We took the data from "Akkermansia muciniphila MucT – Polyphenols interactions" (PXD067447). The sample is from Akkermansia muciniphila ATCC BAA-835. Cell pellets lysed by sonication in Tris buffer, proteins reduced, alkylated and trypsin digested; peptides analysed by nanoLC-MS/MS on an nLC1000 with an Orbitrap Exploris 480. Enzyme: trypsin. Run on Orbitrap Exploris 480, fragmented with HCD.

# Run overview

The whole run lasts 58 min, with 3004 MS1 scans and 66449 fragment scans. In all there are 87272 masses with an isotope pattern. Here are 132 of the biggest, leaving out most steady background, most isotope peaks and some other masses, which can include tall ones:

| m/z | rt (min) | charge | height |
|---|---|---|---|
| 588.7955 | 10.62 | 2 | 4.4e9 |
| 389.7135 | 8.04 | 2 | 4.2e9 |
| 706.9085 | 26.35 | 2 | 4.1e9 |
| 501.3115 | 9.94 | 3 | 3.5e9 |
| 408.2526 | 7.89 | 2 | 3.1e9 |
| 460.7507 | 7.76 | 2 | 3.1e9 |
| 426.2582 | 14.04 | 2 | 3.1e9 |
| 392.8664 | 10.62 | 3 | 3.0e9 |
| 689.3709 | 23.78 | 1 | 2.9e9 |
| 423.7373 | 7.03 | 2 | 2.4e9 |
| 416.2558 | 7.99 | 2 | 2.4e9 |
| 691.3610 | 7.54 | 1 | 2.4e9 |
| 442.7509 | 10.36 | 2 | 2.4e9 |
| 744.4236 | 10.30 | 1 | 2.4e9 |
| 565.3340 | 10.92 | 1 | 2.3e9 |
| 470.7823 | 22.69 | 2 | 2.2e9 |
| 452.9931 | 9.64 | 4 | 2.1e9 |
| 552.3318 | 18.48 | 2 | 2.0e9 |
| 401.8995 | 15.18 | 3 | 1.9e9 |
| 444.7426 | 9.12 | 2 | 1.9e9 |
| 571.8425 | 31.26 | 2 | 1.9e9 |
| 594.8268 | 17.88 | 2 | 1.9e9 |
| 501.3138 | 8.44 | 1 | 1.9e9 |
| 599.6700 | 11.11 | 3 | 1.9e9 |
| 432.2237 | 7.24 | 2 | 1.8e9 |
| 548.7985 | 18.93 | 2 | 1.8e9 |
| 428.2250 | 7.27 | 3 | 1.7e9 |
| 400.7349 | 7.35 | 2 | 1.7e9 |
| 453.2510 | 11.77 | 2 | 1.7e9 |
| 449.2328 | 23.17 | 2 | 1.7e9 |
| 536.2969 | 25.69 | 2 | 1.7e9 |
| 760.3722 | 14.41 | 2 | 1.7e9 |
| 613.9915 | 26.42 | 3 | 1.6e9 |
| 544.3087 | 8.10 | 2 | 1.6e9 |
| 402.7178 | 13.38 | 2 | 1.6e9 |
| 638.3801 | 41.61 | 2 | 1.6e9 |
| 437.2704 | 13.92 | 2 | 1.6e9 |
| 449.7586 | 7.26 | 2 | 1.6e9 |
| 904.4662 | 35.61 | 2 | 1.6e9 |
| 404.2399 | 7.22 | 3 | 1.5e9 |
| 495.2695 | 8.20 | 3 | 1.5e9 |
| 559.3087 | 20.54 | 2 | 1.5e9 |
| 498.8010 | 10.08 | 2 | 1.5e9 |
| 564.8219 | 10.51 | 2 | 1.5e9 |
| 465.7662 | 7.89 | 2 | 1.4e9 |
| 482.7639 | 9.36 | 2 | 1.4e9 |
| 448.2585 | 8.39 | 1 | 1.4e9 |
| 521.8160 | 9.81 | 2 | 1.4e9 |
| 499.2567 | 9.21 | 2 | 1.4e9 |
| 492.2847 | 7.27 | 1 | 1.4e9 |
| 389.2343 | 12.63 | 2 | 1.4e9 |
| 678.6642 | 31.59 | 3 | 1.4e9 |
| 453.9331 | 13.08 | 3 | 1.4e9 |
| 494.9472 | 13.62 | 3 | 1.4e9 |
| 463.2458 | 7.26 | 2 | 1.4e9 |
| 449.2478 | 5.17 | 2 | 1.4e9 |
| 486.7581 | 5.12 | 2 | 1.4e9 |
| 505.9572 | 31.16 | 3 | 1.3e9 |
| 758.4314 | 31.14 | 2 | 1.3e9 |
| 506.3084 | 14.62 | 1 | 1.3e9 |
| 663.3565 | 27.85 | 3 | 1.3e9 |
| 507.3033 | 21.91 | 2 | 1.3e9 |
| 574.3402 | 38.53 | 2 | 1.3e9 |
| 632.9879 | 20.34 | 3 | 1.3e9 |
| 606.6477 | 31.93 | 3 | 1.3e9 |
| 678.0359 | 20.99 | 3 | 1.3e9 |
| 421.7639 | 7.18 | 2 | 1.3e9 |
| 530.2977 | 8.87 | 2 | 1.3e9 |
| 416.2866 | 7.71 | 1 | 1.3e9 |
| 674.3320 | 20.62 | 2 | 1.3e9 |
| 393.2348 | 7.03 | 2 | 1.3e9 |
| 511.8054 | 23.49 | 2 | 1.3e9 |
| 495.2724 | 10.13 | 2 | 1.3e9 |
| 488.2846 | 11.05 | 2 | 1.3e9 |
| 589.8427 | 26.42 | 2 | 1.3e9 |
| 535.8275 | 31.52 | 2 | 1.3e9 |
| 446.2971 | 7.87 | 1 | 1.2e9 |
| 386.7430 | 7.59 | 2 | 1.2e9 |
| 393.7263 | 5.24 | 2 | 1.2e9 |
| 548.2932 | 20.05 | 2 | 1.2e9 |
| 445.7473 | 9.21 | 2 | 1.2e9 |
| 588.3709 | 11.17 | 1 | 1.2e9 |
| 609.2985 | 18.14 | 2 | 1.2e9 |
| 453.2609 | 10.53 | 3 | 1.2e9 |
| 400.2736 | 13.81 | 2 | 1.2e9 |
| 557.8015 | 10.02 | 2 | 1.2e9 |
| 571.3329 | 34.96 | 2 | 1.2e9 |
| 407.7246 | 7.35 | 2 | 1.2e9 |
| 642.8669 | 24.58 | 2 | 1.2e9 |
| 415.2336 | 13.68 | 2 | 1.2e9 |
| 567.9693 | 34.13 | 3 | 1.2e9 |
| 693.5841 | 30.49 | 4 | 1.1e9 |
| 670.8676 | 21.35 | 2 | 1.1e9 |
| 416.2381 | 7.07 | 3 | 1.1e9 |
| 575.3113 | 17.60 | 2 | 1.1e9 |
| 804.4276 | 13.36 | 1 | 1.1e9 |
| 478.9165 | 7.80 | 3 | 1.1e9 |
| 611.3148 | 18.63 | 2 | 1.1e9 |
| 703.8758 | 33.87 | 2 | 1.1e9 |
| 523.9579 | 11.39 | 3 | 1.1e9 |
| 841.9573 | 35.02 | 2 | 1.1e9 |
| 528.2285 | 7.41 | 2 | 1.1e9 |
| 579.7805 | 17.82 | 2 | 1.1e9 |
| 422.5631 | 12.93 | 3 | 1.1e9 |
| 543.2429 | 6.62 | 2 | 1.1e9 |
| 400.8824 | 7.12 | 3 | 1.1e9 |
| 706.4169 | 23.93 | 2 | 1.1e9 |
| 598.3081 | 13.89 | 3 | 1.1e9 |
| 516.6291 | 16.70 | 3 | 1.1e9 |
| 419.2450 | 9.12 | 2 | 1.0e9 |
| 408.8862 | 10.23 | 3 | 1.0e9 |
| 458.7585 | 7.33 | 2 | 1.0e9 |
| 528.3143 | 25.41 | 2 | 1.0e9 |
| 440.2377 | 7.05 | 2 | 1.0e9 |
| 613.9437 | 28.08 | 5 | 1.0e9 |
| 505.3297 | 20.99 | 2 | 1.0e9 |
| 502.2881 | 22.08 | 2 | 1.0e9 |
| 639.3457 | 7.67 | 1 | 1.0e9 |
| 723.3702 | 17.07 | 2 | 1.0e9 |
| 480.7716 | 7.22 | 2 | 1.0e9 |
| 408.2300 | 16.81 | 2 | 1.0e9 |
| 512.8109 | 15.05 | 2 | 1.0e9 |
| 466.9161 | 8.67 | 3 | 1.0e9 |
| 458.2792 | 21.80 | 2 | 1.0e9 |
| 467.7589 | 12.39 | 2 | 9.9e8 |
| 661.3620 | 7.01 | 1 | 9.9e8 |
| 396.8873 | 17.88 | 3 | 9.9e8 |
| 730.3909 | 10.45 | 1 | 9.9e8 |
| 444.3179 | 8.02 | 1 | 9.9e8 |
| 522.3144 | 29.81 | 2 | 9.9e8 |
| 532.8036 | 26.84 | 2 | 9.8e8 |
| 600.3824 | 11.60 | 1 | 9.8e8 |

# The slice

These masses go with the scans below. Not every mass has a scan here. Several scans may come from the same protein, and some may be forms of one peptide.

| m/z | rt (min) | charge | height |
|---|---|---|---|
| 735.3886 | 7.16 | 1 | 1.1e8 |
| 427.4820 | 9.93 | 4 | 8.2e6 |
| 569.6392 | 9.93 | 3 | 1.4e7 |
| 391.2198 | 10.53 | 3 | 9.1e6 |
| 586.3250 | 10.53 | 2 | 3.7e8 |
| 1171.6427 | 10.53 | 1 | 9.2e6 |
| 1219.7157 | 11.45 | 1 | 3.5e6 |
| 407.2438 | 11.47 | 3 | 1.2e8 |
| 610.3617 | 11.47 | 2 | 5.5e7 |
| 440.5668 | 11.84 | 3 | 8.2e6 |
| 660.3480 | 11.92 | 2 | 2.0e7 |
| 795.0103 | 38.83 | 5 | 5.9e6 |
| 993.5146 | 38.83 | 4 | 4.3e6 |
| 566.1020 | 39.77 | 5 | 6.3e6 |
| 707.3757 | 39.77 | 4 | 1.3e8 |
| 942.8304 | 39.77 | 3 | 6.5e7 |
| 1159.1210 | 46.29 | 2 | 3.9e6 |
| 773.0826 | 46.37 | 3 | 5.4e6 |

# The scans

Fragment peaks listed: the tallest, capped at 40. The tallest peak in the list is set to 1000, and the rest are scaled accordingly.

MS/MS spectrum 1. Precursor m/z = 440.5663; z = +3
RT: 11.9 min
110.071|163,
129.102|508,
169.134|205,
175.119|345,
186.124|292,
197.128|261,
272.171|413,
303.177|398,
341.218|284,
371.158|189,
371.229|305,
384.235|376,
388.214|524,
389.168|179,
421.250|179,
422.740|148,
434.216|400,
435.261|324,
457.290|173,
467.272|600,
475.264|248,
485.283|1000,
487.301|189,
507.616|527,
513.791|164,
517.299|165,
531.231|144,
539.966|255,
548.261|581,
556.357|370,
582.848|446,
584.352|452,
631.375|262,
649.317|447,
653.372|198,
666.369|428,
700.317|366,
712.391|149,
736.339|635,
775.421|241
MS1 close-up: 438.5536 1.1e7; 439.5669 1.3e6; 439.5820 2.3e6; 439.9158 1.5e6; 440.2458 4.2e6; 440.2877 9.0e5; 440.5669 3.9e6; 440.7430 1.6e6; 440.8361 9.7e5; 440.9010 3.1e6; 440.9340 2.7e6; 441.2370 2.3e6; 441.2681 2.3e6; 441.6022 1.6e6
Top hit: RGAVTVSTNMAGR
Match confidence: 0.99
Source protein: Protein translocase subunit SecA (secA, B2UPV6)
Explained peaks: y1 175.119 | y3 303.177 | y4 434.216 | y5 548.261 | y7 736.339 | b4 384.235 | b5 485.283 | b6 584.352 | y5-NH3 531.231 | b5-H2O 467.272 | b7-H2O 653.372 | a5 457.290 | a6 556.357 | int. AVTV 371.229

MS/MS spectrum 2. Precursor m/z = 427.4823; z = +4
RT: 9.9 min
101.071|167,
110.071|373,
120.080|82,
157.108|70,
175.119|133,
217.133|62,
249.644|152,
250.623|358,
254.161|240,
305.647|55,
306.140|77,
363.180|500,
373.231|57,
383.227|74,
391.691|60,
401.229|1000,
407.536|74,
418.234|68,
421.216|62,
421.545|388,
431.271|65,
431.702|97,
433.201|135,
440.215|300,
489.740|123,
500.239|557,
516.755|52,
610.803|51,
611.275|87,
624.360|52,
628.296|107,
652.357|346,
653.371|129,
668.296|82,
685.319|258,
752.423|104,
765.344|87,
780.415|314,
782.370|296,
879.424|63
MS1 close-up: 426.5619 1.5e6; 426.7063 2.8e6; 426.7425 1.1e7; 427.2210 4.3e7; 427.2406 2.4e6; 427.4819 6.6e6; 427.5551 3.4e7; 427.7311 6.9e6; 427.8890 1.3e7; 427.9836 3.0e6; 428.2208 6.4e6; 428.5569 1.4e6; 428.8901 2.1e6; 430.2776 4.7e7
Top hit: NHQREAEIVAQAGKR
Match confidence: 0.90
Source protein: Protein translocase subunit SecA (secA, B2UPV6)
Explained peaks: y1 175.119 | y4 431.271 | b7++ 433.201 | b8++ 489.740 | y1-H2O 157.108 | immonium Q 101.071 | immonium H 110.071
Probable co-eluting peptide: RPFPPGQHGMR (3+, m/z 427.22): b2 254.161 | y3 363.180 | b3 401.229 | y4 500.239 | y5 628.296 | b6 652.357 | y6 685.319 | b7 780.415 | y7 782.370 | y8 879.424

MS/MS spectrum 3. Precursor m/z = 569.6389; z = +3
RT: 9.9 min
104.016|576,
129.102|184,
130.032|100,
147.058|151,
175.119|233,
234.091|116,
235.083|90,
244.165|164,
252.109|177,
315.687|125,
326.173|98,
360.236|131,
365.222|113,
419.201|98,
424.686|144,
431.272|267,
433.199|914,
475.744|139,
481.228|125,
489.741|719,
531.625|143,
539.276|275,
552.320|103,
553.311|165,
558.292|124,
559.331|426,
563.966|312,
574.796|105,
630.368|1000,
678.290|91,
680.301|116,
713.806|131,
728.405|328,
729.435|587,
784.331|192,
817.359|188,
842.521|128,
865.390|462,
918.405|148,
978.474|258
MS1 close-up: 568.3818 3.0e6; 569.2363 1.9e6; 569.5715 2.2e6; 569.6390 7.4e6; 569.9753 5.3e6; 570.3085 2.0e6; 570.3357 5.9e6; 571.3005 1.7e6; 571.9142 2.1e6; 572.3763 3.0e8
The same neutral mass as scan 2, in a different charge state and at about the same time. Recurring here: scan 2's b7++, b8++, y1 and y4.
Top hit: NHQREAEIVAQAGKR
Match confidence: 0.99
Source protein: Protein translocase subunit SecA (secA, B2UPV6)
Explained peaks: y1 175.119 | y3 360.236 | y4 431.272 | y5 559.331 | y6 630.368 | y6++ 315.687 | y7 729.435 | y7++ 365.222 | y8 842.521 | y13++ 728.405 | y14+++ 531.625 | b2 252.109 | b7 865.390 | b7++ 433.199 | b8 978.474 | b8++ 489.741 | b9++ 539.276 | b10++ 574.796 | b2-NH3 235.083 | b7-NH3++ 424.686 | b8-NH3++ 481.228 | precursor-NH3+++ 563.966

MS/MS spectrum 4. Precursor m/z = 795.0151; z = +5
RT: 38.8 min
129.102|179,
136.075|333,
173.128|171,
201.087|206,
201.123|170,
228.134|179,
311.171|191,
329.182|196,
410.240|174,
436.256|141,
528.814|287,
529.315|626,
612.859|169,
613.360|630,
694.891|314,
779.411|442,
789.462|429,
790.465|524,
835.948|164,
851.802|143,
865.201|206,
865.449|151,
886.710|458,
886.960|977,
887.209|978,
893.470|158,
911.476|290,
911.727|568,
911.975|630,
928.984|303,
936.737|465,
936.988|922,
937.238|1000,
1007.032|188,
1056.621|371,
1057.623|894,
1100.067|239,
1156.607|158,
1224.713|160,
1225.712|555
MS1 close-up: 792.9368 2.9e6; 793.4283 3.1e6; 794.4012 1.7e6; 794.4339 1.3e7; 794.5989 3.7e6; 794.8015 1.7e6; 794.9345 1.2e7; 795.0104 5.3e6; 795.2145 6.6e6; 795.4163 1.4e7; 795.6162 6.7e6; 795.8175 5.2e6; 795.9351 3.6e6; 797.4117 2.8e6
Top hit: GAVTVSTNMAGRGTDIKLGEGVADLGGLFVLGTERHESR
Match confidence: 0.90
Source protein: Protein translocase subunit SecA (secA, B2UPV6)
Explained peaks: y14++ 779.411 | y15++ 835.948 | y16++ 893.470 | y17++ 928.984 | y19++ 1007.032 | y21++ 1100.067 | y22++ 1156.607 | y24+++ 851.802 | b3 228.134 | b4 329.182 | b18++ 886.960 | b4-H2O 311.171 | b5-H2O 410.240

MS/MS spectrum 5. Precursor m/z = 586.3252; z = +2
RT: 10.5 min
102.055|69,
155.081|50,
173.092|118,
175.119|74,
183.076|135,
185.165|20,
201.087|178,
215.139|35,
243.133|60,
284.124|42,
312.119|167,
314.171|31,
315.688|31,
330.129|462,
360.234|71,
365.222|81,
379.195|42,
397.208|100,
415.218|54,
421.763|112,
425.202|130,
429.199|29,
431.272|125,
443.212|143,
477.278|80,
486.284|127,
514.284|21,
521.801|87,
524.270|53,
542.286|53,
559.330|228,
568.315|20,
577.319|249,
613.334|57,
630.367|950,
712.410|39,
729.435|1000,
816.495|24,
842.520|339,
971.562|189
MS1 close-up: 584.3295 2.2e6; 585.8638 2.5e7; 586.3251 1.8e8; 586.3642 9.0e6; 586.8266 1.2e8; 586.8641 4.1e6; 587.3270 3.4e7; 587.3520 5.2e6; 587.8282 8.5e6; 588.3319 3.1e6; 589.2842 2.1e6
Relative to scan 3, this peptide measures about 535.26 Da lighter. Recurring here: that scan's y3, y4, y5, y6, y6++, y7, y7++ and y8. Shifted by that mass: that scan's b7 to 330.129 (b3 here), b8 to 443.212 (b4 here).
Top hit: EAEIVAQAGKR
Match confidence: 0.99
Source protein: Protein translocase subunit SecA (secA, B2UPV6)
Explained peaks: y1 175.119 | y3 360.234 | y4 431.272 | y5 559.330 | y6 630.367 | y6++ 315.688 | y7 729.435 | y7++ 365.222 | y8 842.520 | y8++ 421.763 | y9 971.562 | y9++ 486.284 | y10++ 521.801 | b2 201.087 | b3 330.129 | b4 443.212 | b5 542.286 | y7-NH3 712.410 | y9-H2O++ 477.278 | b2-H2O 183.076 | b3-H2O 312.119 | b4-H2O 425.202 | b5-H2O 524.270 | a1 102.055 | a2 173.092 | a4 415.218 | a5 514.284 | precursor-H2O++ 577.319 | int. EI-CO 215.139 | int. EI 243.133 | int. AEI 314.171

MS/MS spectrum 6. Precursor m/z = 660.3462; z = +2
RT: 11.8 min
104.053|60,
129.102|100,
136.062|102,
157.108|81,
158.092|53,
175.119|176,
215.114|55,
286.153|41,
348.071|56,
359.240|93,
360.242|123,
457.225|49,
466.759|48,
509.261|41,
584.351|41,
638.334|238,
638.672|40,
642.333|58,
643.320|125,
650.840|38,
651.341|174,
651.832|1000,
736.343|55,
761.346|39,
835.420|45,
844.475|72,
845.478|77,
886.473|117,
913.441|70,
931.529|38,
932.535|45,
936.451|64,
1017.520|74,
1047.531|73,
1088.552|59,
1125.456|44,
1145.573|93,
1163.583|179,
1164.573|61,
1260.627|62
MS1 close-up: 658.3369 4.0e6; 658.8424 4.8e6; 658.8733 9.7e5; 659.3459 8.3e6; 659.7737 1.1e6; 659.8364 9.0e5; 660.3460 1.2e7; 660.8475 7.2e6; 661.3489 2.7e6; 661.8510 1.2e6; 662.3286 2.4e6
Same neutral mass as scan 1, at another charge and at about the same time. Shared peaks include that scan's b6, y1 and y7.
Top hit: RGAVTVSTNMAGR
Match confidence: 0.99
Source protein: Protein translocase subunit SecA (secA, B2UPV6)
Explained peaks: y1 175.119 | y7 736.343 | y9 936.451 | y12 1163.583 | b6 584.351 | b9 886.473 | b10 1017.520 | b10++ 509.261 | b11 1088.552 | b12 1145.573 | y1-H2O 157.108 | y1-NH3 158.092 | y2-NH3 215.114 | y3-NH3 286.153 | precursor-H2O++ 651.341 | precursor-NH3++ 651.832 | immonium M 104.053

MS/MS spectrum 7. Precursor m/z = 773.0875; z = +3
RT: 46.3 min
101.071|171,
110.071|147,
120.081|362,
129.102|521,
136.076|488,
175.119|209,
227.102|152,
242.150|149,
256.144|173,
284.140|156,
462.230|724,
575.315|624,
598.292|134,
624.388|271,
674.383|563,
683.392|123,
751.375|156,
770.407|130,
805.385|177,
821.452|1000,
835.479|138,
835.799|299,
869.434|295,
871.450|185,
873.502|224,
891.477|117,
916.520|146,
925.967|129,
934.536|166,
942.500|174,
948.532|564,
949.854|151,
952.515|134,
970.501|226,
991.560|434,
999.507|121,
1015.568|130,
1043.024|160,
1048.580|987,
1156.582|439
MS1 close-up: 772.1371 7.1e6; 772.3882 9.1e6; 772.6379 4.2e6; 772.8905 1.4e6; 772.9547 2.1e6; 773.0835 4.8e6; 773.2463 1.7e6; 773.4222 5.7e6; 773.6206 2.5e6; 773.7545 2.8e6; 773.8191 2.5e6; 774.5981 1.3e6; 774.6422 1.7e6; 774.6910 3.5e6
Top hit: GTDIKLGEGVADLGGLFVLGTER
Match confidence: 0.90
Source protein: Protein translocase subunit SecA (secA, B2UPV6)
Explained peaks: y1 175.119 | y4 462.230 | y5 575.315 | y6 674.383 | y7 821.452 | y8 934.536 | y9 991.560 | y10 1048.580 | b9 871.450 | b12 1156.582 | y8-H2O 916.520 | b10-H2O 952.515 | immonium F 120.081

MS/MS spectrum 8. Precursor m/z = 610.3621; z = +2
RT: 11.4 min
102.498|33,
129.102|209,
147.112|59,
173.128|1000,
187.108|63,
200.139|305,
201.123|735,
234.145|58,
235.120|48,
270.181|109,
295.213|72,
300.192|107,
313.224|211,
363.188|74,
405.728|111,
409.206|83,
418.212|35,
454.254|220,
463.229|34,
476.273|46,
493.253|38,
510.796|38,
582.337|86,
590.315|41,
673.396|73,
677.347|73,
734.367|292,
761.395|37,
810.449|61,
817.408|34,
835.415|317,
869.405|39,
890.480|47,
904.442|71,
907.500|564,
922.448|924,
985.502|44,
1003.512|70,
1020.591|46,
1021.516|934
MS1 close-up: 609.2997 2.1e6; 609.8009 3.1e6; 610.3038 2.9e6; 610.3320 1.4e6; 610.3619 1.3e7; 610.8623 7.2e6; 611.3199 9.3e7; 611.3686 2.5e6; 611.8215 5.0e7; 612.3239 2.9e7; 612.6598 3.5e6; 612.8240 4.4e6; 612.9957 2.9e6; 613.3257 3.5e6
Top hit: AKIPHEVLNAK
Match confidence: 0.99
Source protein: Protein translocase subunit SecA (secA, B2UPV6)
Explained peaks: y1 147.112 | y7 810.449 | y7++ 405.728 | y8 907.500 | y8++ 454.254 | y9 1020.591 | y9++ 510.796 | b2 200.139 | b3 313.224 | y1-H2O 129.102 | y2-NH3 201.123 | y8-NH3 890.480 | b3-H2O 295.213 | int. PHEV 463.229
Probable co-eluting peptide: TVVSTGSNIESK (2+, m/z 611.32): y2 234.145 | b3 300.192 | y3 363.188 | y4 476.273 | y5 590.315 | y6 677.347 | y7 734.367 | y8 835.415 | y9 922.448 | y10 1021.516

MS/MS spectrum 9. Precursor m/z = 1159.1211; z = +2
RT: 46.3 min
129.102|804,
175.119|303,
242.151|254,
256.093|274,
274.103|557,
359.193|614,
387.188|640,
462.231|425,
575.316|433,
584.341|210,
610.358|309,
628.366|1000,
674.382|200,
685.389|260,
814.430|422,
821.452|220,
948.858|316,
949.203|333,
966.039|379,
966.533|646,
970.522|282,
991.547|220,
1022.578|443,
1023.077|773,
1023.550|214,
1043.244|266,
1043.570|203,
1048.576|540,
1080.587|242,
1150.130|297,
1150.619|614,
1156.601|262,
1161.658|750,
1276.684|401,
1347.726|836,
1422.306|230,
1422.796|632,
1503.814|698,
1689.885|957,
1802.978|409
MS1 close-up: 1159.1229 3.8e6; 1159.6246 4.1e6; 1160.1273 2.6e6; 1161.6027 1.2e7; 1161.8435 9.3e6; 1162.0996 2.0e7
Same neutral mass as scan 7, in a different charge state and at about the same time. The peaks in common include scan 7's y1, y4, y5, y6, y7, y9 and y10.
Top hit: GTDIKLGEGVADLGGLFVLGTER
Match confidence: 0.99
Source protein: Protein translocase subunit SecA (secA, B2UPV6)
Explained peaks: y1 175.119 | y4 462.231 | y5 575.316 | y6 674.382 | y7 821.452 | y9 991.547 | y10 1048.576 | y11 1161.658 | y12 1276.684 | y13 1347.726 | y15 1503.814 | y17 1689.885 | y18 1802.978 | y19++ 966.039 | y20++ 1022.578 | b3 274.103 | b4 387.188 | b6 628.366 | b7 685.389 | b8 814.430 | b10 970.522 | b3-H2O 256.093 | b6-H2O 610.358 | b11-H2O 1023.550 | a4 359.193 | precursor-H2O++ 1150.130 | precursor-NH3++ 1150.619 | y19++ M+1 966.533 | y20++ M+1 1023.077

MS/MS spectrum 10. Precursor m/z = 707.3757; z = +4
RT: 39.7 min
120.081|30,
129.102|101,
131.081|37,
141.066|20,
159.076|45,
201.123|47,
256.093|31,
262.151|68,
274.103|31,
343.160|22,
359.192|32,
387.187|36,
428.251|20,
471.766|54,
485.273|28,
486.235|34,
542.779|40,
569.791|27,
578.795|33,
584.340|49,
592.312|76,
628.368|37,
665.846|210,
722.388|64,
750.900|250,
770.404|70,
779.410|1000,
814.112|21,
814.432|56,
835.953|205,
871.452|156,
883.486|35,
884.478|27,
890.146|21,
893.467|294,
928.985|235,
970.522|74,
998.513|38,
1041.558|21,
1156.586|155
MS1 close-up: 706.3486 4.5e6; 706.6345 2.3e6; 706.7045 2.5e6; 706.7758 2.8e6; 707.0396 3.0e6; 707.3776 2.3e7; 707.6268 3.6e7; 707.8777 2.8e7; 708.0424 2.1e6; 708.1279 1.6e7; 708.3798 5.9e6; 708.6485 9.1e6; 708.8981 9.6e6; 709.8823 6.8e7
Relative to scan 9, this peptide measures about 509.25 Da heavier. Shared peaks include that scan's b3, b4, b6, b8 and b10.
Top hit: GTDIKLGEGVADLGGLFVLGTERHESR
Match confidence: 0.99
Source protein: Protein translocase subunit SecA (secA, B2UPV6)
Explained peaks: y2 262.151 | y8++ 486.235 | y9++ 542.779 | y10++ 592.312 | y11++ 665.846 | y12++ 722.388 | y13++ 750.900 | y14++ 779.410 | y15++ 835.953 | y16++ 893.467 | y17++ 928.985 | y25+++ 890.146 | b2 159.076 | b3 274.103 | b4 387.187 | b6 628.368 | b8 814.432 | b9 871.452 | b10 970.522 | b11 1041.558 | b12 1156.586 | b12++ 578.795 | y14-H2O++ 770.404 | y19-NH3++ 998.513 | b2-H2O 141.066 | b3-H2O 256.093 | b12-H2O++ 569.791 | a2 131.081 | a4 359.192 | int. GEGV 343.160 | int. KLGE 428.251 | immonium F 120.081

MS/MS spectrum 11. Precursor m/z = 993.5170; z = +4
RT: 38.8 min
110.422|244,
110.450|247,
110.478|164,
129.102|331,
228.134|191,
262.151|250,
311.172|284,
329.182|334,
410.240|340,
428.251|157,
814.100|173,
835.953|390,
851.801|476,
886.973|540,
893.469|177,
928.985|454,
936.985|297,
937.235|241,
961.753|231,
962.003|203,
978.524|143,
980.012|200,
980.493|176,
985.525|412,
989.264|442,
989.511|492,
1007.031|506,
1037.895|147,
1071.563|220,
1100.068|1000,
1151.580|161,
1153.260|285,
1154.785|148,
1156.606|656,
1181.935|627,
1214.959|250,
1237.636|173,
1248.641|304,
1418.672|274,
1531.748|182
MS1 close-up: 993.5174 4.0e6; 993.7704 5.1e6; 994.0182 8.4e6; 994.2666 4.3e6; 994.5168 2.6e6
The same neutral mass as scan 4, at another charge and at about the same time. The peaks in common include that scan's b18++, y15++, y16++, y17++, y19++, y21++, y22++ and y24+++.
Top hit: GAVTVSTNMAGRGTDIKLGEGVADLGGLFVLGTERHESR
Match confidence: 0.90
Source protein: Protein translocase subunit SecA (secA, B2UPV6)
Explained peaks: y2 262.151 | y15++ 835.953 | y16++ 893.469 | y17++ 928.985 | y18++ 978.524 | y19++ 1007.031 | y20++ 1071.563 | y21++ 1100.068 | y22++ 1156.606 | y23+++ 814.100 | y24+++ 851.801 | y34+++ 1181.935 | y35+++ 1214.959 | y36+++ 1248.641 | b3 228.134 | b4 329.182 | b5 428.251 | b15 1418.672 | b16 1531.748 | b18++ 886.973 | b20++ 980.012 | b4-H2O 311.172 | b5-H2O 410.240 | precursor-NH3++++ 989.264 | precursor-NH3++++ M+1 989.511

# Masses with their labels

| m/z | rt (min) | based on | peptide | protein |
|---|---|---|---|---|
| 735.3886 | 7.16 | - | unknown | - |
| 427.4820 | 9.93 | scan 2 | NHQREAEIVAQAGKR | secA |
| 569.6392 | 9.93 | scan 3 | NHQREAEIVAQAGKR | secA |
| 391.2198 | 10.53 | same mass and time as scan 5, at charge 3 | EAEIVAQAGKR | secA |
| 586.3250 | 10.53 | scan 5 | EAEIVAQAGKR | secA |
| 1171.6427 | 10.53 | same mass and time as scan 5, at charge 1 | EAEIVAQAGKR | secA |
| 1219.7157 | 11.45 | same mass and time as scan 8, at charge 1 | AKIPHEVLNAK | secA |
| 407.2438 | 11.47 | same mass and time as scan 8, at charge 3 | AKIPHEVLNAK | secA |
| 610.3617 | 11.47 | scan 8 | AKIPHEVLNAK | secA |
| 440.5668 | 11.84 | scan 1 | RGAVTVSTNMAGR | secA |
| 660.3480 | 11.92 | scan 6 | RGAVTVSTNMAGR | secA |
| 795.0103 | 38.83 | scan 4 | GAVTVSTNMAGRGTDIKLGEGVADLGGLFVLGTERHESR | secA |
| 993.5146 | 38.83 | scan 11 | GAVTVSTNMAGRGTDIKLGEGVADLGGLFVLGTERHESR | secA |
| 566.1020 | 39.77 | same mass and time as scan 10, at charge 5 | GTDIKLGEGVADLGGLFVLGTERHESR | secA |
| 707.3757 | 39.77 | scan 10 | GTDIKLGEGVADLGGLFVLGTERHESR | secA |
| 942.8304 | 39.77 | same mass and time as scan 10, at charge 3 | GTDIKLGEGVADLGGLFVLGTERHESR | secA |
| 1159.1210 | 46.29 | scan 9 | GTDIKLGEGVADLGGLFVLGTER | secA |
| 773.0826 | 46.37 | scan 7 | GTDIKLGEGVADLGGLFVLGTER | secA |

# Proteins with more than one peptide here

- Scans 1, 2, 3, 4, 5, 6, 7, 8, 9, 10 and 11: 7 peptides of Protein translocase subunit SecA (secA, B2UPV6). These scans cover residues 645-709 of its 1117 residues.